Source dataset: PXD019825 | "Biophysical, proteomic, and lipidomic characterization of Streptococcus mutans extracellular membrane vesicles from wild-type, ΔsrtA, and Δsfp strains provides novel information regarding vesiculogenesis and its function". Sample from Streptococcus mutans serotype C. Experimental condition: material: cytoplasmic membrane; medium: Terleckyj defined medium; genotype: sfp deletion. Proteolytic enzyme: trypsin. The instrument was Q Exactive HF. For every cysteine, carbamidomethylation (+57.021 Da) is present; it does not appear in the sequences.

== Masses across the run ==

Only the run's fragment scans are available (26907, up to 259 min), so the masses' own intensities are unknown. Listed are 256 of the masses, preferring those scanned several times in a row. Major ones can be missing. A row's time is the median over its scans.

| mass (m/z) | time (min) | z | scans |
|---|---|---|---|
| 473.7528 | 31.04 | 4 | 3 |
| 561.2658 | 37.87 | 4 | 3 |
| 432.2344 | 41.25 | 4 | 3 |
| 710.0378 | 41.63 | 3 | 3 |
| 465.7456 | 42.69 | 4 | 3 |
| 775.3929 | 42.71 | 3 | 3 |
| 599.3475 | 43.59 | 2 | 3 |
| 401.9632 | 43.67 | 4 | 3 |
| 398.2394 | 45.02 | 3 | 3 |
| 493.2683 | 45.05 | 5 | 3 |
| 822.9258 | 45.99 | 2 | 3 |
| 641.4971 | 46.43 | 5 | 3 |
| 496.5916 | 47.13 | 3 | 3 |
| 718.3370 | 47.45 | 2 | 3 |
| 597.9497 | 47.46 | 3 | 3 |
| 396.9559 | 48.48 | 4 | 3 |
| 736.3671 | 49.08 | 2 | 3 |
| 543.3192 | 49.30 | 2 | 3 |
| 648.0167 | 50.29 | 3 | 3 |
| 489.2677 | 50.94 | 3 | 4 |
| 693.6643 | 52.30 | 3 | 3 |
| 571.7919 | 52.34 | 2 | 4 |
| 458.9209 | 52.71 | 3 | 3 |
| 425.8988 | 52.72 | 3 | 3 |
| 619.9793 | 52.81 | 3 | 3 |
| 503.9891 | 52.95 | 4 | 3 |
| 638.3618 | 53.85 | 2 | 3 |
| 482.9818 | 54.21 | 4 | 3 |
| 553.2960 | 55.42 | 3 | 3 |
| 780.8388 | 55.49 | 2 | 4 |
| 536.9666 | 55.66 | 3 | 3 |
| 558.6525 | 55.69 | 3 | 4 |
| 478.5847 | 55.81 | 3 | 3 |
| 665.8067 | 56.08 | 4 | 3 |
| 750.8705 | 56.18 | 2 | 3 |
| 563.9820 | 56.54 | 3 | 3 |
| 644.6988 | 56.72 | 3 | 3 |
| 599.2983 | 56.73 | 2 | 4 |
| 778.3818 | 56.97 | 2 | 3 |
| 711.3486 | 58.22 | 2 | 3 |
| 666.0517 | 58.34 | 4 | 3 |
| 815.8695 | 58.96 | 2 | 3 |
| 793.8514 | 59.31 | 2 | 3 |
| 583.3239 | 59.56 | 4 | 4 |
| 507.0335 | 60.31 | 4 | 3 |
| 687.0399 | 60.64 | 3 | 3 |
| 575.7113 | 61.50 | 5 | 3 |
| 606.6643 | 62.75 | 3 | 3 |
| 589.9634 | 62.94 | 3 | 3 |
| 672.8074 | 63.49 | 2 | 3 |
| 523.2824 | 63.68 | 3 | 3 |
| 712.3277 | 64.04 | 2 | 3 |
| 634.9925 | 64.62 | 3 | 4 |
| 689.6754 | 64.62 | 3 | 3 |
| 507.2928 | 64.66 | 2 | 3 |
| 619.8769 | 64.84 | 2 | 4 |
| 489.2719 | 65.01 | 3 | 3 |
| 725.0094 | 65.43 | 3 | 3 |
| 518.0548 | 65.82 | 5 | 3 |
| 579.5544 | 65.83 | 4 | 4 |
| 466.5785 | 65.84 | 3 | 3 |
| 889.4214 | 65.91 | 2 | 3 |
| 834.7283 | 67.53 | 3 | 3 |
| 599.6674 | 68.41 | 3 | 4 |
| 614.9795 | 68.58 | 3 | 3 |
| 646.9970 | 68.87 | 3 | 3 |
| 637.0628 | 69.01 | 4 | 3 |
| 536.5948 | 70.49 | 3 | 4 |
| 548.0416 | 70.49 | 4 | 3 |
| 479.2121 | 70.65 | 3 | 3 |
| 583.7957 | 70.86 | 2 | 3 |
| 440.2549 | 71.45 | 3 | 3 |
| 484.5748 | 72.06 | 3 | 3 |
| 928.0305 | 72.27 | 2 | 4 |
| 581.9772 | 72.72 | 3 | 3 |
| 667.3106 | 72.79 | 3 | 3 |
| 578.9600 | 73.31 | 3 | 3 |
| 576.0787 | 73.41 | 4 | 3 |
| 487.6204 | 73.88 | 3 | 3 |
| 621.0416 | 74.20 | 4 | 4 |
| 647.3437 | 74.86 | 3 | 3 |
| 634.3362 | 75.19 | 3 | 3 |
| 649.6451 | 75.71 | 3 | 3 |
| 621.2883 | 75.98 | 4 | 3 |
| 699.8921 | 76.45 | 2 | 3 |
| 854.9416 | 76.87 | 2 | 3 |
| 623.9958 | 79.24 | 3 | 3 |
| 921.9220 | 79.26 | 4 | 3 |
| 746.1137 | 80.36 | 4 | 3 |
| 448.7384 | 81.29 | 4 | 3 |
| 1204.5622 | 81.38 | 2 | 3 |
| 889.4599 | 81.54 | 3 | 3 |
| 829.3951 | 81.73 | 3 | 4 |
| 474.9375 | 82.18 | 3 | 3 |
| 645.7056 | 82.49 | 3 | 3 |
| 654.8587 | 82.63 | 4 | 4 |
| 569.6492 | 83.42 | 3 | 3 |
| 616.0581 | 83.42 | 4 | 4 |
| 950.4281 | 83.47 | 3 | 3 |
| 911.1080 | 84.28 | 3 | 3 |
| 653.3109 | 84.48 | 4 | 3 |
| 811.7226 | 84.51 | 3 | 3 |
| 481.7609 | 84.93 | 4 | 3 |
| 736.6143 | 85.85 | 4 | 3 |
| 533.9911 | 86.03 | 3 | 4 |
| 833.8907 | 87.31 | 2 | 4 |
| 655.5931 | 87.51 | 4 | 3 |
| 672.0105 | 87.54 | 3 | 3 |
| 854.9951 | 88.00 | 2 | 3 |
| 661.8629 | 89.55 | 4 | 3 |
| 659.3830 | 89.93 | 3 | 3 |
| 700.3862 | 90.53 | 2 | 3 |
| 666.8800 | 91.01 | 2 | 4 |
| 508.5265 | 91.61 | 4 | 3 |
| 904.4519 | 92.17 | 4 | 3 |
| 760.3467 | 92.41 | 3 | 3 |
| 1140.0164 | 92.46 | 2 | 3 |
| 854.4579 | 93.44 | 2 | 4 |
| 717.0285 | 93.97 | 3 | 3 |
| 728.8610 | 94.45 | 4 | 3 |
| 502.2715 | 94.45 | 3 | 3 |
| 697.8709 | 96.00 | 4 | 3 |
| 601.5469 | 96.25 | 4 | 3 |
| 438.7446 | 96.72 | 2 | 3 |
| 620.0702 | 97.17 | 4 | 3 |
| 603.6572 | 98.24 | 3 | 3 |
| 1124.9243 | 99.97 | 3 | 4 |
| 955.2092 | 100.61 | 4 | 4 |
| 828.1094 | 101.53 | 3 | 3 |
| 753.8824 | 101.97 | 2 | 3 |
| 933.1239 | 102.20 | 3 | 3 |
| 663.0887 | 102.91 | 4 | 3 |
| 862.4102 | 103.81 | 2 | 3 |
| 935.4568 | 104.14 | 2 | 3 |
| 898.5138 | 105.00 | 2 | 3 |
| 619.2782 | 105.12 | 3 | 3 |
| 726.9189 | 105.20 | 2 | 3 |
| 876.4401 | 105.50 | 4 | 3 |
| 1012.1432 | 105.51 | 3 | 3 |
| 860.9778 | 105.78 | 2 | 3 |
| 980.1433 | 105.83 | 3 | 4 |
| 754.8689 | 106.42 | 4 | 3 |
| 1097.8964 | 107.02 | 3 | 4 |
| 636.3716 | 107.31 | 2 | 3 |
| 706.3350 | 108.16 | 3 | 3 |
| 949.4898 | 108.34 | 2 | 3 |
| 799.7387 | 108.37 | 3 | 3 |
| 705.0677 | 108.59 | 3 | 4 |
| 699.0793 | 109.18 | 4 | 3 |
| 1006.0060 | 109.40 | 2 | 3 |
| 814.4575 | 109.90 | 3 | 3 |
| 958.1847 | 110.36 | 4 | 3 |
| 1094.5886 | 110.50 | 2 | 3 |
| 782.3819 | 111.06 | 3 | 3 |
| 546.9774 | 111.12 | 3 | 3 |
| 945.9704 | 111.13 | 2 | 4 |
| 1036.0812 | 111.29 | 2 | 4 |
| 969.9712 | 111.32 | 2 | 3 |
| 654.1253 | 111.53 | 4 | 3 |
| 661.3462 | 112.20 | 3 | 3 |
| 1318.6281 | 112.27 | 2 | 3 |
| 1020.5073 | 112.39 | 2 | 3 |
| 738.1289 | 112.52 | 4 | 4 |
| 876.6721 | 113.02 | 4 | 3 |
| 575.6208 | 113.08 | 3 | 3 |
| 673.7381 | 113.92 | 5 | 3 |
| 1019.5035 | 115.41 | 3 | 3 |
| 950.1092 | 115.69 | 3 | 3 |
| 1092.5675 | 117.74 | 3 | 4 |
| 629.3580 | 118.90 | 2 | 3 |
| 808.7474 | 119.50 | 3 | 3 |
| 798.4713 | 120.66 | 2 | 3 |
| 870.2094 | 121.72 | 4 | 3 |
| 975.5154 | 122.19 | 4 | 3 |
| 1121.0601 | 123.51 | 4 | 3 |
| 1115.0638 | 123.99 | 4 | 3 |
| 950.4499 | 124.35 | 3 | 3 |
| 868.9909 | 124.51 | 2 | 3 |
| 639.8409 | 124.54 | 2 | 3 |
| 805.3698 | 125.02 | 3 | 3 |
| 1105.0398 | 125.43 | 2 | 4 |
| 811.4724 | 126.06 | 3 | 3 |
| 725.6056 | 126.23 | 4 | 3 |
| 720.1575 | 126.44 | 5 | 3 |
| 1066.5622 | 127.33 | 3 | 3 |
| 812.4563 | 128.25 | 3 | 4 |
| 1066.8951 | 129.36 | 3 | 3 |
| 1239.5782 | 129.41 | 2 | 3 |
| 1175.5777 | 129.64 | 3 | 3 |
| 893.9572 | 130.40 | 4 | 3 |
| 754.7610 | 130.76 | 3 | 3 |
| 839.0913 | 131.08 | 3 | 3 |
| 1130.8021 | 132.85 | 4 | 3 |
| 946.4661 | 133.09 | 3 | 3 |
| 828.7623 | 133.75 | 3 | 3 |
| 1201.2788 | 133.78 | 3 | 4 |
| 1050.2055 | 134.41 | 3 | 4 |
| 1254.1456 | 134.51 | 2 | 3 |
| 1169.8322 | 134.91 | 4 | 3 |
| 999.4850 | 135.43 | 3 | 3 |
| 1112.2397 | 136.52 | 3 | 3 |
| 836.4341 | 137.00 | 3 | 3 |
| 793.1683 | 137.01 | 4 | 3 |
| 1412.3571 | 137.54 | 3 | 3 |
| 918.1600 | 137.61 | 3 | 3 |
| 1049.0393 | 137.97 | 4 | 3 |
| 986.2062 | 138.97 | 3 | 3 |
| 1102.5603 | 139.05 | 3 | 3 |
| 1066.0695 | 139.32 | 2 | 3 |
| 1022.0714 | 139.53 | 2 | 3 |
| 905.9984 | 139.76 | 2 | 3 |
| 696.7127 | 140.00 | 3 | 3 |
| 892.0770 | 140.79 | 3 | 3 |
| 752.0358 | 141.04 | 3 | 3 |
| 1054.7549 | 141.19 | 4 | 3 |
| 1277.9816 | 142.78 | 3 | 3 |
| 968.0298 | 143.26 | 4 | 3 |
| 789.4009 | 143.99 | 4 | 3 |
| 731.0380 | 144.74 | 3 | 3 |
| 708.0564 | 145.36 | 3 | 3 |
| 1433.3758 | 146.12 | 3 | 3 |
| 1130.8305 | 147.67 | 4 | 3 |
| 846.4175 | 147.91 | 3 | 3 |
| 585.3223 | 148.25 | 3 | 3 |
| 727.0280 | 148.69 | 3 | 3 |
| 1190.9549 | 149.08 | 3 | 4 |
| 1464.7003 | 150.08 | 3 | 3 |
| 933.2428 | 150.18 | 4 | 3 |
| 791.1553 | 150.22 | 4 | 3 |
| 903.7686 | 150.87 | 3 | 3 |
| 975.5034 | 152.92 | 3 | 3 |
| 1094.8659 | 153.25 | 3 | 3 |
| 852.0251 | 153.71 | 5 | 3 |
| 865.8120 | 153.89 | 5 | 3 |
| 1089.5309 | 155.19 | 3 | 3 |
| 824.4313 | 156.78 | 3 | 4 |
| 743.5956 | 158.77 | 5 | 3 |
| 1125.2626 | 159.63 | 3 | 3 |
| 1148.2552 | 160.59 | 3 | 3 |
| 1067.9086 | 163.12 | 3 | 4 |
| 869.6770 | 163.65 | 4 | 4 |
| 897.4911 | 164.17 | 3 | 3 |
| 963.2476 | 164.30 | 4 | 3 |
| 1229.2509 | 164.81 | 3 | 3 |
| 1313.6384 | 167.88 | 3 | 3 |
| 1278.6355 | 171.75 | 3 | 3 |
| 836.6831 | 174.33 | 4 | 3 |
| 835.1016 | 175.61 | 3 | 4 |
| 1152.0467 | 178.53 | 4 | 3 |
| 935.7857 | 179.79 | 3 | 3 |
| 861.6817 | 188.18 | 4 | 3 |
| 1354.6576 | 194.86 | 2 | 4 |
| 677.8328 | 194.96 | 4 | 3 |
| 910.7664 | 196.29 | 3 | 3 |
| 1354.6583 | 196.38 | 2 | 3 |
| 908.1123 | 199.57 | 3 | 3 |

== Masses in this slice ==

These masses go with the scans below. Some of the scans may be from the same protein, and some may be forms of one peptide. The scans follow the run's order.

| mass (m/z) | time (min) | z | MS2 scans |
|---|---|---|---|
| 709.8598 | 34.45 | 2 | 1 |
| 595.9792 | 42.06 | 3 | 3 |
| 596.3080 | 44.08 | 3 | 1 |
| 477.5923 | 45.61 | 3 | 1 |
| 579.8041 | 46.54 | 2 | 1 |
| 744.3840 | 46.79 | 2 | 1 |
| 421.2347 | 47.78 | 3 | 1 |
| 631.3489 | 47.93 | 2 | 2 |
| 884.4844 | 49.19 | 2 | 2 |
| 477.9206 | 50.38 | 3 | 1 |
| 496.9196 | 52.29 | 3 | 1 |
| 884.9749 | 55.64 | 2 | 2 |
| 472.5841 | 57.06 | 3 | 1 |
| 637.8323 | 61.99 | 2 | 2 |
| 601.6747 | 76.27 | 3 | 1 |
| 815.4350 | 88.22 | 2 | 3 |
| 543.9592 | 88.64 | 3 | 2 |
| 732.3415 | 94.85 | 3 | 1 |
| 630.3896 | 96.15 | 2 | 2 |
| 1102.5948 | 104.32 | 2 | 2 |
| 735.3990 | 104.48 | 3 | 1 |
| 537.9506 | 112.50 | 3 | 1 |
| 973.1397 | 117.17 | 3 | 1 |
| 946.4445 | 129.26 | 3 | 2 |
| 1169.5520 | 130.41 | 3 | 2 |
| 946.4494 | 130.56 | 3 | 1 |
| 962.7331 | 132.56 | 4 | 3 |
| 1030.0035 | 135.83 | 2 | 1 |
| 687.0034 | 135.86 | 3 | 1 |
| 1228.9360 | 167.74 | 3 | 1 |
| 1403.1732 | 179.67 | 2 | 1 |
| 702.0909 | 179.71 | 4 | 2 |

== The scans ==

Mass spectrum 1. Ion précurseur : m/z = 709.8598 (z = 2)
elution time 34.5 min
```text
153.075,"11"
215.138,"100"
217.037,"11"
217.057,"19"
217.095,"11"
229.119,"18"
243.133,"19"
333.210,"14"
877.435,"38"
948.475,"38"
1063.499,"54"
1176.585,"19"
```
Match: EILDASNNTGASVK
Probability: 90%
Also possible: n/a
Labelled peaks: y3 333.210, y9 877.435, y10 948.475, y11 1063.499, y12 1176.585, b2 243.133, a2 215.138, int. LD 229.119

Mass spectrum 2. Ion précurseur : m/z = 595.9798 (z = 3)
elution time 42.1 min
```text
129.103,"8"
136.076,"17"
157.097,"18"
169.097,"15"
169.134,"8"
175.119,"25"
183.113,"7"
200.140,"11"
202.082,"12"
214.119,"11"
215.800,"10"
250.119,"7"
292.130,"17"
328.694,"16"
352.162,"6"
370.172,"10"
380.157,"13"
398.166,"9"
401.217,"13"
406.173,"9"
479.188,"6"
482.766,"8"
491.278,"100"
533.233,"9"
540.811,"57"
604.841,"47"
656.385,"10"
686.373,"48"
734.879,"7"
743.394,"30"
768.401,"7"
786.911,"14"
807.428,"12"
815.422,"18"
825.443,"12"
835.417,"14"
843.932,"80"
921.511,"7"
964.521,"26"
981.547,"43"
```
Match: VGGSNYQVPVEVRPER
Probability: 99%
Also possible: n/a
Labelled peaks: y1 175.119, y3 401.217, y5 656.385, y5^2 328.694, y8 981.547, y8^2 491.278, y9^2 540.811, y10^2 604.841, y11^2 686.373, y12^2 743.394, y13^2 786.911, y14^2 815.422, y15^2 843.932, b2 157.097, b3 214.119, y6-17 768.401, y8-17 964.521, y8-17^2 482.766, y12-17^2 734.879, y15-17^2 835.417, b5-17 398.166, a2 129.103, int. SN 202.082, int. YQ 292.130, int. NYQ 406.173, imm Y 136.076

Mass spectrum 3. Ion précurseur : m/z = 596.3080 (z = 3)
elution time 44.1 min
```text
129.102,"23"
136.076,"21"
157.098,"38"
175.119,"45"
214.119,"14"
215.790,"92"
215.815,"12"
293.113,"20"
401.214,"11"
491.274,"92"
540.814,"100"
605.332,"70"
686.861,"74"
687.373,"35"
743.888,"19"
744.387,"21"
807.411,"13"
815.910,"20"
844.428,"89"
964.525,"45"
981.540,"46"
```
Against scan 2, the neutral mass is about 0.98 Da heavier. The peaks in common include scan 2's b2, b3, y1, y3, y8, y8^2 and y9^2. Shifted by that mass, divided by the ion's charge: scan 2's y10^2 to 605.332, y11^2 to 686.861, y12^2 to 743.888, y14^2 to 815.910, y15^2 to 844.428.
Match: VGGSNYQ[Deamidated]VPVEVRPER
Probability: 98%
Also possible: n/a
Labelled peaks: y1 175.119, y3 401.214, y8 981.540, y8^2 491.274, y9^2 540.814, y10^2 605.332, y11^2 686.861, y12^2 743.888, y14^2 815.910, y15^2 844.428, b2 157.098, b3 214.119, y8-17 964.525, y14-17^2 807.411, a2 129.102, int. YQ[Deamidated] 293.113, imm Y 136.076, y12^2 13C 744.387

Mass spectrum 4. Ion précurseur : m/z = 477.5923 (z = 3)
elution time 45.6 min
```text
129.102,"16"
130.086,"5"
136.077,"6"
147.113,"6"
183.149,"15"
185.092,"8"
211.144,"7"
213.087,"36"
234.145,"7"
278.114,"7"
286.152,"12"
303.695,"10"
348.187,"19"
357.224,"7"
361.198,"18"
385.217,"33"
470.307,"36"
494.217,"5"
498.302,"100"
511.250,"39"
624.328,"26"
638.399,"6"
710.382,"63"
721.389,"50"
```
Match: REVLPDPLYNSK
Probability: 99%
Also possible: n/a
Labelled peaks: y1 147.113, y2 234.145, y3 348.187, y4 511.250, y5 624.328, y6 721.389, y6^2 361.198, b2 286.152, b3 385.217, b4 498.302, b6 710.382, y1-18 129.102, y1-17 130.086, y4-17 494.217, a3 357.224, a4 470.307, int. LP-28 183.149, int. PD-28 185.092, int. LP 211.144, int. PD 213.087, int. YN 278.114, imm Y 136.077

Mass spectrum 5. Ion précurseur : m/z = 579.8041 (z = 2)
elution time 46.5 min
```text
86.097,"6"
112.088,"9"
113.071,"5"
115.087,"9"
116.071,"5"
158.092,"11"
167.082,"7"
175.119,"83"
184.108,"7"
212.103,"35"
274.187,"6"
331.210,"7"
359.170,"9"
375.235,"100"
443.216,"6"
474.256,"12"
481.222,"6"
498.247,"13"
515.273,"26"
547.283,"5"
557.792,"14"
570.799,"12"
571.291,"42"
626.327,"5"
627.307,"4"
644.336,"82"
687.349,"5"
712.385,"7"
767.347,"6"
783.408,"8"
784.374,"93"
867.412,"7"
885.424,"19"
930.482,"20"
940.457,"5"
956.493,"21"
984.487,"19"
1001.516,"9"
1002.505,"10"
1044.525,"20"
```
Match: PNFRPGDTVR
Probability: 99%
Also possible: n/a
Labelled peaks: y1 175.119, y2 274.187, y3 375.235, y5 547.283, y6 644.336, y8^2 474.256, b2 212.103, b3 359.170, b4 515.273, b7 784.374, b8 885.424, b8^2 443.216, b9 984.487, y1-17 158.092, y6-18 626.327, y6-17 627.307, y7-17 783.408, y8-17 930.482, y9-17 1044.525, b4-17 498.247, b7-17 767.347, b8-18 867.412, a2 184.108, a9 956.493, prec-18^2 570.799, prec-17^2 571.291, imm R-17 112.088

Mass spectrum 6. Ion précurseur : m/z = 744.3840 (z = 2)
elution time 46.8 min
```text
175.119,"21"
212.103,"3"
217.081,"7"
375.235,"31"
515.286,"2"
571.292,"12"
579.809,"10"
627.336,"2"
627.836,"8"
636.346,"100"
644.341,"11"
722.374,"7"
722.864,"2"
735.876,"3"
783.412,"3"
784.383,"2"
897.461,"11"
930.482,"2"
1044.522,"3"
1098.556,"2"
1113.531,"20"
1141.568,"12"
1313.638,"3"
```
Relative to scan 5, this peptide measures about 329.16 Da heavier. Recurring here: scan 5's y1, y3 and y6. Shifted by that mass: scan 5's b7 to 1113.531 (b10 here), b9 to 1313.638 (b12 here).
Match: TDIPNFRPGDTVR
Probability: 90%
Also possible: n/a
Labelled peaks: y1 175.119, y3 375.235, y6 644.341, y10^2 579.809, y11^2 636.346, b2 217.081, b10 1113.531, b12 1313.638, y7-17 783.412, y8-17 930.482, y9-17 1044.522, y10-17 1141.568, y10-17^2 571.292, y11-18^2 627.336, y11-17^2 627.836, prec-17^2 735.876, int. PN 212.103

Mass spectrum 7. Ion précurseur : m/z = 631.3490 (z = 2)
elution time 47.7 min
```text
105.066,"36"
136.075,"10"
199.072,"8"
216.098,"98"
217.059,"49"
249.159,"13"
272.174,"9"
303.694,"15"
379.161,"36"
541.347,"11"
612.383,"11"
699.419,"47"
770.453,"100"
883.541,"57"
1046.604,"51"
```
Match: SQYIASAVAVPR
Probability: 99%
Also possible: n/a
Labelled peaks: y2 272.174, y5 541.347, y6 612.383, y7 699.419, y8 770.453, y9 883.541, y10 1046.604, b2 216.098, b3 379.161, b2-17 199.072, imm Y 136.075

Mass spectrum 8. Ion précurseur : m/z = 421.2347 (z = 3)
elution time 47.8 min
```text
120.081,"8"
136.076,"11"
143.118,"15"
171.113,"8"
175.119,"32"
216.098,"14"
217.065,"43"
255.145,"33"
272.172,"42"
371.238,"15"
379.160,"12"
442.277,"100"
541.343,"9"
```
Same neutral mass as scan 7, in a different charge state and at about the same time. Shared peaks include that scan's b2, b3, y2 and y5.
Match: SQYIASAVAVPR
Probability: 99%
Also possible: n/a
Labelled peaks: y1 175.119, y2 272.172, y3 371.238, y4 442.277, y5 541.343, b2 216.098, b3 379.160, y2-17 255.145, int. AV-28 143.118, int. AV 171.113, imm Y 136.076

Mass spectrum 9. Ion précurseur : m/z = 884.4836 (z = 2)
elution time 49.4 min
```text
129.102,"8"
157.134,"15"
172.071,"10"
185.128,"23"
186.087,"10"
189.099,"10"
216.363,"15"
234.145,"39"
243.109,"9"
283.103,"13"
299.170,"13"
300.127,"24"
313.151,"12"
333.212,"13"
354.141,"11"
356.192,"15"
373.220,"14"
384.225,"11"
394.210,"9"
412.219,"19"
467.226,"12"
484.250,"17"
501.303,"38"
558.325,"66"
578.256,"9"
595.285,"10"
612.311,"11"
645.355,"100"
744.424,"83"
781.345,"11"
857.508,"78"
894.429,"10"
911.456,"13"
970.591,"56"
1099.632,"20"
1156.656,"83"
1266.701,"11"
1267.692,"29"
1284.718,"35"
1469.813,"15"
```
Match: LANGQQGEIIVSGPAVSK
Probability: 99%
Also possible: n/a
Labelled peaks: y2 234.145, y3 333.212, y5 501.303, y6 558.325, y7 645.355, y8 744.424, y9 857.508, y10 970.591, y11 1099.632, y12 1156.656, y13 1284.718, b2 185.128, b3 299.170, b4 356.192, b5 484.250, b6 612.311, b9 911.456, y1-18 129.102, y13-18 1266.701, y13-17 1267.692, b5-17 467.226, b6-17 595.285, b8-17 781.345, b9-17 894.429, a2 157.134, int. NG 172.071, int. AN 186.087, int. ANG 243.109, int. NGQ 300.127, int. SGPA 313.151

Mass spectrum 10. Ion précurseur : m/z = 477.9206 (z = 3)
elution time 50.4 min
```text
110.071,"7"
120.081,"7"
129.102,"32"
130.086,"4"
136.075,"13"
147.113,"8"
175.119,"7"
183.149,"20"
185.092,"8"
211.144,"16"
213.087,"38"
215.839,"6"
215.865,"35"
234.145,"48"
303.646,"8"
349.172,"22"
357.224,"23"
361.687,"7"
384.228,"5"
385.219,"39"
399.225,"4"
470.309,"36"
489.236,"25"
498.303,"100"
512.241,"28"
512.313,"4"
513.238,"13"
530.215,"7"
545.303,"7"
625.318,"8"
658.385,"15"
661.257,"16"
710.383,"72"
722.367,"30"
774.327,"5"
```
Against scan 4, this peptide measures about 0.98 Da heavier. Recurring here: scan 4's b3, b4, b6, y1 and y2. Moved by the same mass, divided by the ion's charge: that scan's y3 to 349.172, y5 to 625.318, y6 to 722.367, y6^2 to 361.687.
Match: REVLPDPLYN[Deamidated]SK
Probability: 99%
Also possible: n/a
Labelled peaks: y1 147.113, y2 234.145, y3 349.172, y5 625.318, y6 722.367, y6^2 361.687, b3 385.219, b4 498.303, b6 710.383, y1-18 129.102, y1-17 130.086, a3 357.224, a4 470.309, int. LP-28 183.149, int. PD-28 185.092, int. LP 211.144, int. PD 213.087, int. DPLY 489.236, imm Y 136.075

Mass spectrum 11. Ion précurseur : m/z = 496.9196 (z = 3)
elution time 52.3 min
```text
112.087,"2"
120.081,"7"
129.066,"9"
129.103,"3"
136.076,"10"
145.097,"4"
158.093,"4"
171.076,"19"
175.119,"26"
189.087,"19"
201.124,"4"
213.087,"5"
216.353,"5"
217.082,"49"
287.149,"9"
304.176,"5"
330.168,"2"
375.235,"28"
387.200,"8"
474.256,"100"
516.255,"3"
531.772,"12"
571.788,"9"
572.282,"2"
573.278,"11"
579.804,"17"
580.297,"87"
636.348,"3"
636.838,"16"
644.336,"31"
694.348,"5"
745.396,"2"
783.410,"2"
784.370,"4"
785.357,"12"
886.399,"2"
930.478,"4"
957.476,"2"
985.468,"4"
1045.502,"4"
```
Compared with scan 6, the neutral mass is about 0.98 Da heavier. Recurring here: scan 6's b2, y1, y3 and y6. Shifted by that mass, divided by the ion's charge: that scan's y10^2 to 580.297, y11^2 to 636.838.
Match: TDIPN[Deamidated]FRPGDTVR
Probability: 90%
Also possible: n/a
Labelled peaks: y1 175.119, y3 375.235, y6 644.336, y8^2 474.256, y9^2 531.772, y10^2 580.297, y10^3 387.200, y11^2 636.838, y12^2 694.348, b2 217.082, b3 330.168, y1-17 158.093, y7-17 783.410, y8-17 930.478, y9-17 1045.502, y10-17^2 571.788, a2 189.087, int. TV 201.124, int. PN[Deamidated] 213.087, int. FR 304.176, int. PN[Deamidated]FR 516.255, imm R-17 112.087, imm F 120.081

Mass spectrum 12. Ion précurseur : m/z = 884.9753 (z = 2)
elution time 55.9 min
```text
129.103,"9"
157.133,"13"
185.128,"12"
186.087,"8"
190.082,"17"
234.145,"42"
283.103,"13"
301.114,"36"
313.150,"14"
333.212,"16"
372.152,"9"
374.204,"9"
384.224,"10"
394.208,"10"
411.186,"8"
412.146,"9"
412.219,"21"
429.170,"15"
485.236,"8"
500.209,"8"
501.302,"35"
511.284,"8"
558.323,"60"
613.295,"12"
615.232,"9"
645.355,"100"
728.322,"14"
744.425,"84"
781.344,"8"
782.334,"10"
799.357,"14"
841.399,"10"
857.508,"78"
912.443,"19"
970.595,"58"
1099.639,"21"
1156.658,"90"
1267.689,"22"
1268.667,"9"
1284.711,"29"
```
Relative to scan 9, the neutral mass is about 0.98 Da heavier. The peaks in common include scan 9's y6, y7, y8, y9, y10, y11, y12 and y13. Shifted by that mass: that scan's b5 to 485.236, b6 to 613.295, b9 to 912.443.
Match: LAN[Deamidated]GQQGEIIVSGPAVSK
Probability: 90%
Also possible: LANGQ[Deamidated]QGEIIVSGPAVSK 5%
These differ only in where the modification sits.
Labelled peaks, taking the likeliest candidate: y2 234.145, y3 333.212, y5 501.302, y6 558.323, y7 645.355, y8 744.425, y9 857.508, y10 970.595, y11 1099.639, y12 1156.658, y13 1284.711, b2 185.128, b5 485.236, b6 613.295, b8 799.357, b9 912.443, y1-18 129.103, y13-17 1267.689, b8-18 781.344, b8-17 782.334, a2 157.133, int. GQ 186.087, int. N[Deamidated]GQ 301.114, int. SGPA 313.150, int. AN[Deamidated]GQ 372.152, int. N[Deamidated]GQQ 429.170

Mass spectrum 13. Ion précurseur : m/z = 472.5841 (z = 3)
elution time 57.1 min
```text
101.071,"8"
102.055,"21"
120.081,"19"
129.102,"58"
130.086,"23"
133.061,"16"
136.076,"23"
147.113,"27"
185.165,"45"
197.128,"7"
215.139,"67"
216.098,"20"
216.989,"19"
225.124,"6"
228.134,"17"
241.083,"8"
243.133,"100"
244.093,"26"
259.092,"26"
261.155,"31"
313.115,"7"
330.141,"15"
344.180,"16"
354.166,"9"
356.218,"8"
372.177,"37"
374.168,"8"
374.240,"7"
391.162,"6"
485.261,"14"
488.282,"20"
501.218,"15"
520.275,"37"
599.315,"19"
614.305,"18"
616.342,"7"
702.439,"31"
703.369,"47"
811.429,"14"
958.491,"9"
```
Match: IELEEVSQNLNK
Probability: 99%
Also possible: n/a
Labelled peaks: y1 147.113, y2 261.155, y3 374.240, y4 488.282, y5 616.342, y6 703.369, b2 243.133, b3 356.218, b4 485.261, b5 614.305, y1-18 129.102, y1-17 130.086, y5-17 599.315, b2-18 225.124, a2 215.139, int. SQ 216.098, int. NL 228.134, int. EE-18 241.083, int. EE 259.092, int. SQN 330.141, int. ELE-18 354.166, int. ELE 372.177, int. ELEE 501.218, imm Q 101.071, imm E 102.055

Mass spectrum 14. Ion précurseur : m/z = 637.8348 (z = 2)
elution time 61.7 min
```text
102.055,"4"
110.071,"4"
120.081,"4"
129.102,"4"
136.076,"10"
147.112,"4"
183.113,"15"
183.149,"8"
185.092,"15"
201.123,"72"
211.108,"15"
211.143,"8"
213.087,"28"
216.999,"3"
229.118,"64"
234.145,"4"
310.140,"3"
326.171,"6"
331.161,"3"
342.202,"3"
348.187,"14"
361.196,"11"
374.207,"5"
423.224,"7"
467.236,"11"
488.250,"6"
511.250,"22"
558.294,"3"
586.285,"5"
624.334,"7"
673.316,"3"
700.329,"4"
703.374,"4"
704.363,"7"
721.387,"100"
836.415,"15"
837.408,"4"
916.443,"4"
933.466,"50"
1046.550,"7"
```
Compared with scan 4, the neutral mass is about 156.10 Da lighter. Shared peaks include that scan's y1, y2, y3, y4, y5, y6 and y6^2. Shifted by that mass: that scan's b3 to 229.118 (b2 here), b4 to 342.202 (b3 here).
Match: EVLPDPLYNSK
Probability: 99%
Also possible: n/a
Labelled peaks: y1 147.112, y2 234.145, y3 348.187, y4 511.250, y5 624.334, y6 721.387, y6^2 361.196, y7 836.415, y8 933.466, y8^2 467.236, y9 1046.550, b2 229.118, b3 342.202, y1-18 129.102, y3-17 331.161, y6-18 703.374, y6-17 704.363, y8-17 916.443, b2-18 211.108, a1 102.055, a2 201.123, int. LP-28 183.149, int. PD-28 185.092, int. LP 211.143, int. PD 213.087, int. PDP 310.140, int. LPD 326.171, int. PLY 374.207, int. LPDP 423.224, int. PLYN 488.250, int. PDPLY 586.285, int. PDPLYN 700.329, imm Y 136.076

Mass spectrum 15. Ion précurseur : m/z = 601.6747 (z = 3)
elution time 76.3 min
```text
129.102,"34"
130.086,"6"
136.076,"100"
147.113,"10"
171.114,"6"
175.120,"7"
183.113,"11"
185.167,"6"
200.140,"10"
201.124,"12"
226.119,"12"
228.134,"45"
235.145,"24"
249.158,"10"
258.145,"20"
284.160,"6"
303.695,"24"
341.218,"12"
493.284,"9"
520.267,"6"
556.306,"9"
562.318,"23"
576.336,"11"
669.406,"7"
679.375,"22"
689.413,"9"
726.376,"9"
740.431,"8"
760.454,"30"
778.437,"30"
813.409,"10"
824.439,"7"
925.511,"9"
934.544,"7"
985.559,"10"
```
Match: INILYSNPQALTTVQK
Probability: 90%
Also possible: n/a
Labelled peaks: y1 147.113, y5 576.336, y6 689.413, y7 760.454, y9 985.559, y9^2 493.284, b2 228.134, b3 341.218, y1-18 129.102, y1-17 130.086, y2-17 258.145, a2 200.140, int. TV-18 183.113, int. TV 201.124, int. PQ 226.119, imm Y 136.076
Further peaks fit a co-eluting peptide: KLDAQIAQGVVSINAFK, 3+, precursor 601.34. Ions: b5 556.306, y6 679.375, b7 740.431, b9 925.511

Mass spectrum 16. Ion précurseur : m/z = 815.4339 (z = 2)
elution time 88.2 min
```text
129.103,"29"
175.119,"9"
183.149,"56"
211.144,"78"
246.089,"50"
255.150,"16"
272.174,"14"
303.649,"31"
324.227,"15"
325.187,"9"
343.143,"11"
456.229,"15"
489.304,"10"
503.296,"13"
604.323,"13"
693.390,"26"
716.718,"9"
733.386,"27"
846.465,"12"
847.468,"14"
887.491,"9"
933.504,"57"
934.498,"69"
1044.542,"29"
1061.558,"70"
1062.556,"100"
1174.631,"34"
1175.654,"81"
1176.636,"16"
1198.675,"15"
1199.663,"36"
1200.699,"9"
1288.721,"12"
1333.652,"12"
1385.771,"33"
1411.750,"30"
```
Match: MNPLIQSLTESQLR
Probability: 99%
Also possible: n/a
Labelled peaks: y1 175.119, y4 503.296, y6 733.386, y7 846.465, y8 933.504, y9 1061.558, y10 1174.631, b2 246.089, b3 343.143, b4 456.229, y9-17 1044.542, int. PLI 324.227, int. NPL 325.187

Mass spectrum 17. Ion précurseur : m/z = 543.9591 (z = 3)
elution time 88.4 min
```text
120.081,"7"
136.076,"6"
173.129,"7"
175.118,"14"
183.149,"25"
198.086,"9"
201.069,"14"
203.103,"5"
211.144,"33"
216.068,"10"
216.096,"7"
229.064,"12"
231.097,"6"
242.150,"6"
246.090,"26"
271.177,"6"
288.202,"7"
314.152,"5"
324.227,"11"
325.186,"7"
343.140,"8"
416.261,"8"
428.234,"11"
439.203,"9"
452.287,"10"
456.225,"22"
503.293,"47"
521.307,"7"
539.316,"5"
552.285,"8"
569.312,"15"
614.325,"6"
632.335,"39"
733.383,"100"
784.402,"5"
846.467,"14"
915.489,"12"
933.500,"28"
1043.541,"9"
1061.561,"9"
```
The same neutral mass as scan 16, in a different charge state and at about the same time. Shared peaks include that scan's b3, b4, y1, y4, y6, y7, y8 and y9.
Match: MNPLIQSLTESQLR
Probability: 99%
Also possible: n/a
Labelled peaks: y1 175.118, y2 288.202, y3 416.261, y4 503.293, y5 632.335, y6 733.383, y7 846.467, y8 933.500, y9 1061.561, b2 246.090, b3 343.140, b4 456.225, b5 569.312, b7 784.402, y2-17 271.177, y5-18 614.325, y8-18 915.489, y9-18 1043.541, b2-17 229.064, b4-17 439.203, b5-17 552.285, a4 428.234, int. PL-28 183.149, int. QS-18 198.086, int. TE-28 203.103, int. PL 211.144, int. QS 216.096, int. TE 231.097, int. IQ 242.150, int. PLI 324.227, int. NPL 325.186, int. PLIQ 452.287, int. PLIQS 539.316

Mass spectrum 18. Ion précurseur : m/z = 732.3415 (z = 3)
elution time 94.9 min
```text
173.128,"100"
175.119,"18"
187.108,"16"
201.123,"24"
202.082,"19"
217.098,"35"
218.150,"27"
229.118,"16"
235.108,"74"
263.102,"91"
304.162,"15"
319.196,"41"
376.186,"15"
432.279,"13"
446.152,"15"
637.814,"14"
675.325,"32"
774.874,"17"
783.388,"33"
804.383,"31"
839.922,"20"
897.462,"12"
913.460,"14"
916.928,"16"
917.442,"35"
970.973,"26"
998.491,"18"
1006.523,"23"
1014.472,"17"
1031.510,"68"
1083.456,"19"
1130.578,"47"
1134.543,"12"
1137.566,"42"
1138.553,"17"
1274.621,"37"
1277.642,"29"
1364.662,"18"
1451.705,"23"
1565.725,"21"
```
Match: FDVSNEDIHMNMESLLTAK picked at isotope +1
Probability: 90%
Also possible: n/a
Labelled peaks: y2 218.150, y3 319.196, y4 432.279, y9 1006.523, y10 1137.566, y11 1274.621, y11^2 637.814, y16^2 916.928, b2 263.102, y2-17 201.123, a2 235.108, int. SNED 446.152

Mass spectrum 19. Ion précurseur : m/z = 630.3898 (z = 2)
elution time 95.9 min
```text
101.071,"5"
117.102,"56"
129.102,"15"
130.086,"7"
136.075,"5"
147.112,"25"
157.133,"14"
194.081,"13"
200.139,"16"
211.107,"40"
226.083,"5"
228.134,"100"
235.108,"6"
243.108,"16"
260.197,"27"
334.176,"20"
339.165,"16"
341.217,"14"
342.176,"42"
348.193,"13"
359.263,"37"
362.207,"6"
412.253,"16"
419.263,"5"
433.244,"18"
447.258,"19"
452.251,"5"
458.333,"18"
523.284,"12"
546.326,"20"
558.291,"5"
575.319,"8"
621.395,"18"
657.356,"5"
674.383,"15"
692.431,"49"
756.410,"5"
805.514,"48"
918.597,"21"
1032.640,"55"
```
Match: VQNLLAYVVLK
Probability: 99%
Also possible: n/a
Labelled peaks: y1 147.112, y2 260.197, y3 359.263, y4 458.333, y5 621.395, y6 692.431, y7 805.514, y8 918.597, y9 1032.640, b2 228.134, b3 342.176, y1-18 129.102, y1-17 130.086, b2-17 211.107, a2 200.139, int. AY 235.108, int. QN 243.108, int. AYV 334.176, int. NLL 341.217, int. LAY 348.193, int. YVV 362.207, int. NLLA 412.253, int. AYVV 433.244, int. LAYV 447.258, imm Q 101.071, imm Y 136.075

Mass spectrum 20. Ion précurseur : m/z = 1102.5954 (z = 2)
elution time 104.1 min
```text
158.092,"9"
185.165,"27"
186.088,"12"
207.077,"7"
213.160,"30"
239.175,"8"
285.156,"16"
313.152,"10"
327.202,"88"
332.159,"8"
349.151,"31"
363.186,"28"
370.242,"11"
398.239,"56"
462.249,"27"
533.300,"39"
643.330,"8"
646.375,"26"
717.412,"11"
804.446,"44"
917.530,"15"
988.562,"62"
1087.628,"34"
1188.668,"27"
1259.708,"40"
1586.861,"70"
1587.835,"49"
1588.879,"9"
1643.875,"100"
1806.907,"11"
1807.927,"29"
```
Match: IVNAYGPTEATVALSALAVTDK
Probability: 99%
Also possible: n/a
Labelled peaks: y3 363.186, y4 462.249, y5 533.300, y6 646.375, y7 717.412, y8 804.446, y9 917.530, y10 988.562, y11 1087.628, y12 1188.668, y13 1259.708, y16 1586.861, y17 1643.875, b2 213.160, b3 327.202, b4 398.239, a2 185.165, a4 370.242, int. NA-28 158.092, int. NA 186.088, int. VNA 285.156, int. NAY 349.151

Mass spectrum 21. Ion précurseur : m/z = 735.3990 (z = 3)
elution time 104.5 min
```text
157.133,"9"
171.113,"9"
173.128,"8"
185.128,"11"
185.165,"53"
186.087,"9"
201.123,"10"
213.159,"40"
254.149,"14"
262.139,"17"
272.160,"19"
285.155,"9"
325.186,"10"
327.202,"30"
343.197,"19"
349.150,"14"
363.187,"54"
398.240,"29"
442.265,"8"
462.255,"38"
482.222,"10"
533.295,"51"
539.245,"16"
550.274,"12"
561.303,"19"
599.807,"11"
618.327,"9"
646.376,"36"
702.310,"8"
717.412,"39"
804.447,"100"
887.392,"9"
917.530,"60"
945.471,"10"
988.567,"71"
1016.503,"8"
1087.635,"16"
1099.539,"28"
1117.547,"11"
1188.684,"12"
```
Same neutral mass as scan 20, at another charge and at about the same time. Shared peaks include scan 20's y5, y6, y7, y8, y9, y10, y11 and y12.
Match: IVNAYGPTEATVALSALAVTDK
Probability: 99%
Also possible: n/a
Labelled peaks: y2 262.139, y3 363.187, y4 462.255, y5 533.295, y6 646.376, y7 717.412, y8 804.447, y9 917.530, y10 988.567, y11 1087.635, y12 1188.684, b2 213.159, b3 327.202, b4 398.240, b5 561.303, b6 618.327, b9 945.471, b10 1016.503, b11 1117.547, b11-18 1099.539, a2 185.165, int. AL-28 157.133, int. VA 171.113, int. TV-28 173.128, int. AL 185.128, int. NA 186.087, int. TV 201.123, int. ATV-18 254.149, int. ATV 272.160, int. VNA 285.155, int. ATVA 343.197, int. NAY 349.150

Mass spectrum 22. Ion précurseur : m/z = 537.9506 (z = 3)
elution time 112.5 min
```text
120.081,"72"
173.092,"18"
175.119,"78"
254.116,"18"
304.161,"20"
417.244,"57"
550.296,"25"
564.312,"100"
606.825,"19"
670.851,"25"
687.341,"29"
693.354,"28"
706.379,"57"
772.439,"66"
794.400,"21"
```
Match: [Gln->pyro-Glu]-QLRGMGVDQALRER
Probability: 60%
Also possible: n/a
Labelled peaks: y1 175.119, y2 304.161, y6 772.439

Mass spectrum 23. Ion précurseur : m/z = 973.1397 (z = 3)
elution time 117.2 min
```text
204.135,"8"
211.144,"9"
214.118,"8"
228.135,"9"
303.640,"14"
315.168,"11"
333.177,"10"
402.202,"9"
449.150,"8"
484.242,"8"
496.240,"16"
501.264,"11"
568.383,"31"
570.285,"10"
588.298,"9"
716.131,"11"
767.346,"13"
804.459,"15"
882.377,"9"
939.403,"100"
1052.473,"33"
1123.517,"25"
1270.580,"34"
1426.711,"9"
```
Match: SSINVSPLFETSQTGVFAIGDAAEYEGK
Probability: 90%
Also possible: n/a
Labelled peaks: y2 204.135, y3 333.177, y4 496.240, y7 767.346, y8 882.377, y9 939.403, y10 1052.473, y11 1123.517, y12 1270.580, y14 1426.711, b4 402.202, b5 501.264, b6 588.298, y3-18 315.168, b5-17 484.242, b6-18 570.285, int. PL 211.144, int. NV 214.118, int. IN 228.135

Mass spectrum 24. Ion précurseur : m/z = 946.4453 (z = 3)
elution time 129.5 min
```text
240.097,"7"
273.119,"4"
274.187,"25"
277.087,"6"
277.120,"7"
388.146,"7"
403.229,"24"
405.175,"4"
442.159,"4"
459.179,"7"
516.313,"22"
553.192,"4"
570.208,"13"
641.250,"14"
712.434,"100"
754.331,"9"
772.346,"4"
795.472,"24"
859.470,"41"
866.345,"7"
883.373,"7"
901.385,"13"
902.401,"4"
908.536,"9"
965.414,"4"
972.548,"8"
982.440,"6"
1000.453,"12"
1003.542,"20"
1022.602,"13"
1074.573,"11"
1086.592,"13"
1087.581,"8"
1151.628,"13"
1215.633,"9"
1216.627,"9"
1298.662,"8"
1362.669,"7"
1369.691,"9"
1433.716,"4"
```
Match: EATGNDALEVFEQAM[Oxidation]ENIM[Oxidation]PVLEVR
Probability: 99%
Also possible: n/a
Labelled peaks: y2 274.187, y3 403.229, y4 516.313, y6 712.434, y7 859.470, y8 972.548, y9 1086.592, y10 1215.633, y11 1362.669, y12 1433.716, b8 772.346, b9 901.385, b10 1000.453, y7-64 795.472, y9-64 1022.602, b6-18 570.208, b7-18 641.250, b8-18 754.331, b9-18 883.373, b10-18 982.440, int. TGN 273.119, int. M[Oxidation]E 277.087, int. FE 277.120, int. TGND 388.146, int. FEQ 405.175, y10 13C 1216.627

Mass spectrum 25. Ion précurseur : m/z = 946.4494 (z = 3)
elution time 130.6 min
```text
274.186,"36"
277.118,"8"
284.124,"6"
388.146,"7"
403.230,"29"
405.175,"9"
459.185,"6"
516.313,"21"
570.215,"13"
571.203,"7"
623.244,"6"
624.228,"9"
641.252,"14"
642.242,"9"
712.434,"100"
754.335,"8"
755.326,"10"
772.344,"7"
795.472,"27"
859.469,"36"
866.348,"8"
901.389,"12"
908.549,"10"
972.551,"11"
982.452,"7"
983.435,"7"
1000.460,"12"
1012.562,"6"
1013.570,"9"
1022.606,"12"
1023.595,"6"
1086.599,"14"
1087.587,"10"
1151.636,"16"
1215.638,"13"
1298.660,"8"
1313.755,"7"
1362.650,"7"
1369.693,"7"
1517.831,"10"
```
Same precursor as scan 24. Recurring here: that scan's y2, y3, y4, y6, y7, y8, y9 and y10.
Match: EATGNDALEVFEQAM[Oxidation]ENIM[Oxidation]PVLEVR
Probability: 99%
Also possible: n/a
Labelled peaks: y2 274.186, y3 403.230, y4 516.313, y6 712.434, y7 859.469, y8 972.551, y9 1086.599, y10 1215.638, b8 772.344, b9 901.389, b10 1000.460, y7-64 795.472, y8-64 908.549, y10-64 1151.636, b3-18 284.124, b6-18 570.215, b6-17 571.203, b7-18 641.252, b7-17 642.242, b8-18 754.335, b8-17 755.326, b10-18 982.452, b10-17 983.435, int. FE 277.118, int. TGND 388.146, int. FEQ 405.175

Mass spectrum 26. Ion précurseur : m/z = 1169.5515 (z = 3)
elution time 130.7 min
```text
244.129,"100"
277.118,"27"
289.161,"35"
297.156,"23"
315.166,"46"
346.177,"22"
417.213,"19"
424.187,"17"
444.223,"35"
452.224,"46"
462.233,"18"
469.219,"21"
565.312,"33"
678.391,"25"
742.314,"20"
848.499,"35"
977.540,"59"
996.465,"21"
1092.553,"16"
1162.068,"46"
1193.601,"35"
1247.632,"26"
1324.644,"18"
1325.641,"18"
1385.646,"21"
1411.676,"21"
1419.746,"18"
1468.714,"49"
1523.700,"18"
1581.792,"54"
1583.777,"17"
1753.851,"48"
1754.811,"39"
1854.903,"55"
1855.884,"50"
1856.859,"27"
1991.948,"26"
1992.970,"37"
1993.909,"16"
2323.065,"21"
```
Match: TAAAFFEFEGLPAYHTGDLGSMTDEGLLLYGGR
Probability: 99%
Also possible: n/a
Labelled peaks: y3 289.161, y4 452.224, y5 565.312, y6 678.391, y8 848.499, y9 977.540, y10 1092.553, y11 1193.601, y12 1324.644, y13 1411.676, y14 1468.714, y15 1581.792, y18 1854.903, y19 1991.948, y19^2 996.465, y22 2323.065, y22^2 1162.068, b3 244.129, b4 315.166, b5 462.233, b16 1753.851, b4-18 297.156, b5-18 444.223, int. FE 277.118, int. FFE 424.187, int. PAYH 469.219, y12 13C 1325.641

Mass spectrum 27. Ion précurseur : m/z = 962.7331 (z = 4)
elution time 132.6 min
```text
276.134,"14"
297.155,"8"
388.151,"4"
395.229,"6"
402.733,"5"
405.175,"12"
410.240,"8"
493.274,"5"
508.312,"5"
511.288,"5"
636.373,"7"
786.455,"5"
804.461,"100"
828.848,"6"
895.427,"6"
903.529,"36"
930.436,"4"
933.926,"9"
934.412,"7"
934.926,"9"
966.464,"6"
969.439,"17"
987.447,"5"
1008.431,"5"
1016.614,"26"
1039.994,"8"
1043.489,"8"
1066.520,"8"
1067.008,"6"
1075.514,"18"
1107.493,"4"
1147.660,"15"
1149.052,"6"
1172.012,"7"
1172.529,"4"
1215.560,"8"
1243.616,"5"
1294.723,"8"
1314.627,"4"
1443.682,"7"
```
Match: unidentified

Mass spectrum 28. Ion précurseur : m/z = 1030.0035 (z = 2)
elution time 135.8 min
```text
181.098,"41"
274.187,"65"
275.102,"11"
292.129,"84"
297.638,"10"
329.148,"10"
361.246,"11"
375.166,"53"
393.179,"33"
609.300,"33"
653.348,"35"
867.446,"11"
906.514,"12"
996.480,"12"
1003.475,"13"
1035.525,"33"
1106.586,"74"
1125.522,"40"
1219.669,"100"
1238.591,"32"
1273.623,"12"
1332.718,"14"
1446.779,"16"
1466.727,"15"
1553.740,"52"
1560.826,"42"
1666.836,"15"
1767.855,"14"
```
Match: YQTISDLIEEDVYETLK
Probability: 90%
Also possible: n/a
Labelled peaks: y3 361.246, y5 653.348, y7 867.446, y8 996.480, y9 1125.522, y10 1238.591, y12 1466.727, y13 1553.740, y14 1666.836, y15 1767.855, b2 292.129, b3 393.179, b2-17 275.102, b3-18 375.166
Further peaks fit a co-eluting peptide: AVDNVNNIIAEALIGYDVR, 2+, precursor 1030.05. Ions: y2 274.187, y5 609.300, y10 1106.586, y11 1219.669, y14 1560.826

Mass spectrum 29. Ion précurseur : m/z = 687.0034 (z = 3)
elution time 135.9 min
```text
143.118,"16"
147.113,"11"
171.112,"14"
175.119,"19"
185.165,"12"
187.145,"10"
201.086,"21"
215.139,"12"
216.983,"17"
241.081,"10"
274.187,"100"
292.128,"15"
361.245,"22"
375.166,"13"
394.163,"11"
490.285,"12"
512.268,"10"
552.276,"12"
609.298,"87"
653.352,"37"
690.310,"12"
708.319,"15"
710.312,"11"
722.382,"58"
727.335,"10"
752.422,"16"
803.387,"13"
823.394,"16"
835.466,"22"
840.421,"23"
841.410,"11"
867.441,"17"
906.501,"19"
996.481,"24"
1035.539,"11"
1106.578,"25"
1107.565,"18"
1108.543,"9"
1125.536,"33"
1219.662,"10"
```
Same neutral mass as scan 28, in a different charge state and at about the same time. The peaks in common include scan 28's b2, y3, y5, y7, y8 and y9.
Match: YQTISDLIEEDVYETLK
Probability: 90%
Also possible: n/a
Labelled peaks: y1 147.113, y3 361.245, y4 490.285, y5 653.352, y6 752.422, y7 867.441, y8 996.481, y9 1125.536, b2 292.128, b6 708.319, b3-18 375.166, b6-18 690.310, b7-18 803.387, int. YET 394.163
Further peaks fit a co-eluting peptide: AVDNVNNIIAEALIGYDVR, 3+, precursor 687.03. Ions: b2 171.112, y1 175.119, y2 274.187, y4 552.276, y5 609.298, y6 722.382, b7 727.335, y7 835.466, b8 840.421, y8 906.501, y9 1035.539, y10 1106.578, y11 1219.662

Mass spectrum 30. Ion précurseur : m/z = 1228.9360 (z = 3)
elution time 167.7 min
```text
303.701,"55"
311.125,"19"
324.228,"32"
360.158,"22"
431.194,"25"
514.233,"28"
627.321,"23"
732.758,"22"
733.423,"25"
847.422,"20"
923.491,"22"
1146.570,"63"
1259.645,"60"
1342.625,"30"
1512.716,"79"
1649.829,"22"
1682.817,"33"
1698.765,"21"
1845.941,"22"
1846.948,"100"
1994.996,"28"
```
Match: DMIATIENFAQEQAEFPVYNILGEIHTYGELK picked at isotope +1
Probability: 55%
Also possible: n/a
Labelled peaks: y7 847.422, y10 1146.570, y11 1259.645, y14 1649.829, y16 1845.941, y16^2 923.491, b3 360.158, b4 431.194, b5-18 514.233, b6-18 627.321, y16 13C 1846.948

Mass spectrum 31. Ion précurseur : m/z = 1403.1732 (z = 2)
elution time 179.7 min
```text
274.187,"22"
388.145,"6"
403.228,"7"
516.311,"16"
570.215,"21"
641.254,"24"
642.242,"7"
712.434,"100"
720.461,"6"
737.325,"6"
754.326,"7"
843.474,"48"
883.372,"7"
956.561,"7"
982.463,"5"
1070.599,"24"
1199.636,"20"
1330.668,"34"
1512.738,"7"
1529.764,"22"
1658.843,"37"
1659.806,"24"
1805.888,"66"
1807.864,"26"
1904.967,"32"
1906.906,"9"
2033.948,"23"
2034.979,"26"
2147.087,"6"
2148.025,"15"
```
Relative to scan 24, the neutral mass is about 31.98 Da lighter. Shared peaks include that scan's y2, y3, y4 and y6. Moved by the same mass: scan 24's y11 to 1330.668.
Match: EATGNDALEVFEQAMENIMPVLEVR
Probability: 99%
Also possible: n/a
Labelled peaks: y2 274.187, y3 403.228, y4 516.311, y6 712.434, y7 843.474, y8 956.561, y9 1070.599, y10 1199.636, y11 1330.668, y13 1529.764, y14 1658.843, y15 1805.888, y16 1904.967, y18 2147.087, y13-17 1512.738, b6-18 570.215, b7-18 641.254, b7-17 642.242, b8-18 754.326, b9-18 883.372, b10-18 982.463, int. TGND 388.145

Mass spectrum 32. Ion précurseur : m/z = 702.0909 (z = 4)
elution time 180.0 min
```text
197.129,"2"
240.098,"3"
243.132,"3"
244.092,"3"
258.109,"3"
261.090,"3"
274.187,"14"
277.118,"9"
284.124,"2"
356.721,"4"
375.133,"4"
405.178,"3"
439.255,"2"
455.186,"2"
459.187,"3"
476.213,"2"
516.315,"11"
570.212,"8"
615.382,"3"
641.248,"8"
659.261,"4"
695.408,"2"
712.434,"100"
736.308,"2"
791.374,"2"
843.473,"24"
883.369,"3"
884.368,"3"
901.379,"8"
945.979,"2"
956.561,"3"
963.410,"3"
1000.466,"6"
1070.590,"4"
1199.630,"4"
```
The same neutral mass as scan 31, in a different charge state and at about the same time. The peaks in common include scan 31's y2, y4, y6, y7, y8, y9 and y10.
Match: EATGNDALEVFEQAMENIMPVLEVR
Probability: 90%
Also possible: n/a
Labelled peaks: y2 274.187, y4 516.315, y5 615.382, y6 712.434, y6^2 356.721, y7 843.473, y8 956.561, y9 1070.590, y10 1199.630, b7 659.261, b9 901.379, b10 1000.466, y6-17 695.408, b3-18 284.124, b5-18 455.186, b6-18 570.212, b7-18 641.248, b9-18 883.369, b9-17 884.368, int. PV 197.129, int. EQ-18 240.098, int. LE 243.132, int. EN 244.092, int. EQ 258.109, int. ME 261.090, int. FE 277.118, int. MEN 375.133, int. FEQ 405.178, int. PVLE 439.255, int. FEQA 476.213

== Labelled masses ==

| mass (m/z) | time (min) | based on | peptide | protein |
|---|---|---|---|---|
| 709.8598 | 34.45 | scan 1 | EILDASNNTGASVK | rpsG |
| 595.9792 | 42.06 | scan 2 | VGGSNYQVPVEVRPER | rpsG |
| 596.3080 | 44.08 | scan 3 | VGGSNYQ[Deamidated]VPVEVRPER | rpsG |
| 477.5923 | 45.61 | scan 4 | REVLPDPLYNSK | rpsG |
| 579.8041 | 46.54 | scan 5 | PNFRPGDTVR | rplS |
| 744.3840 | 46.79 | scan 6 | TDIPNFRPGDTVR | rplS |
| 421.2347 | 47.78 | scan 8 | SQYIASAVAVPR | dltA |
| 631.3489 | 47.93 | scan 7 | SQYIASAVAVPR | dltA |
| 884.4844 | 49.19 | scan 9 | LANGQQGEIIVSGPAVSK | dltA |
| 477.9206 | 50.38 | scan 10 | REVLPDPLYN[Deamidated]SK | rpsG |
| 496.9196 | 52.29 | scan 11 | TDIPN[Deamidated]FRPGDTVR | rplS |
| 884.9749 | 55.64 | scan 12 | LAN[Deamidated]GQQGEIIVSGPAVSK (site uncertain) | dltA |
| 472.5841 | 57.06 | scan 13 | IELEEVSQNLNK | dltA |
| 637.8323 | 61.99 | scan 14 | EVLPDPLYNSK | rpsG |
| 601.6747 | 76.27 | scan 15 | INILYSNPQALTTVQK | ABC transporter permease (A0AAX1K451) |
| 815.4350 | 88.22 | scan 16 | MNPLIQSLTESQLR | rplS |
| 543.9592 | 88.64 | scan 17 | MNPLIQSLTESQLR | rplS |
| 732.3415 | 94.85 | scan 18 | FDVSNEDIHMNMESLLTAK picked at isotope +1 | argH |
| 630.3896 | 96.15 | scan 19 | VQNLLAYVVLK | dltA |
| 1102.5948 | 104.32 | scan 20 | IVNAYGPTEATVALSALAVTDK | dltA |
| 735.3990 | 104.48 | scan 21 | IVNAYGPTEATVALSALAVTDK | dltA |
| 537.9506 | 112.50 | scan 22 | [Gln->pyro-Glu]-QLRGMGVDQALRER (uncertain) | obg, if the peptide is right |
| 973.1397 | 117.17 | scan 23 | SSINVSPLFETSQTGVFAIGDAAEYEGK | SMU_869 |
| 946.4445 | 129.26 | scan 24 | EATGNDALEVFEQAM[Oxidation]ENIM[Oxidation]PVLEVR | rpsG |
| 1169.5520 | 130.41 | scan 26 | TAAAFFEFEGLPAYHTGDLGSMTDEGLLLYGGR | dltA |
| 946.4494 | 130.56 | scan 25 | EATGNDALEVFEQAM[Oxidation]ENIM[Oxidation]PVLEVR | rpsG |
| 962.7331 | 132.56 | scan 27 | no label | - |
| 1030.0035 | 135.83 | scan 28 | YQTISDLIEEDVYETLK | argH |
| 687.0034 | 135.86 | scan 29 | YQTISDLIEEDVYETLK | argH |
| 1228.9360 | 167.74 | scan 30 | DMIATIENFAQEQAEFPVYNILGEIHTYGELK picked at isotope +1 (uncertain) | dltA, if the peptide is right |
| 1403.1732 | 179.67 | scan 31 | EATGNDALEVFEQAMENIMPVLEVR | rpsG |
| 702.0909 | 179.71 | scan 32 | EATGNDALEVFEQAMENIMPVLEVR | rpsG |

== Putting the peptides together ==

- Scans 1, 2, 3, 4, 10, 14, 24, 25, 31 and 32: 5 peptides of Small ribosomal subunit protein uS7 (rpsG, Q8DVV5). These scans cover residues 10-21, 52-76, 80-95 and 123-136 of its 156 residues.
- Scans 5, 6, 11, 16 and 17: 3 peptides of Large ribosomal subunit protein bL19 (rplS, Q8DTP5). These scans cover residues 1-27 of its 115 residues.
- Scans 7, 8, 9, 12, 13, 19, 20, 21 and 26: 6 peptides of D-alanine--D-alanyl carrier protein ligase (dltA, Q53526). These scans cover residues 296-317, 346-363, 372-404, 416-439 and 446-456 of its 516 residues. Scan 30 may belong here too.
- Scans 18, 28 and 29: 2 peptides of Argininosuccinate lyase (argH, Q8DVX5). These scans cover residues 81-99 and 414-430 of its 460 residues.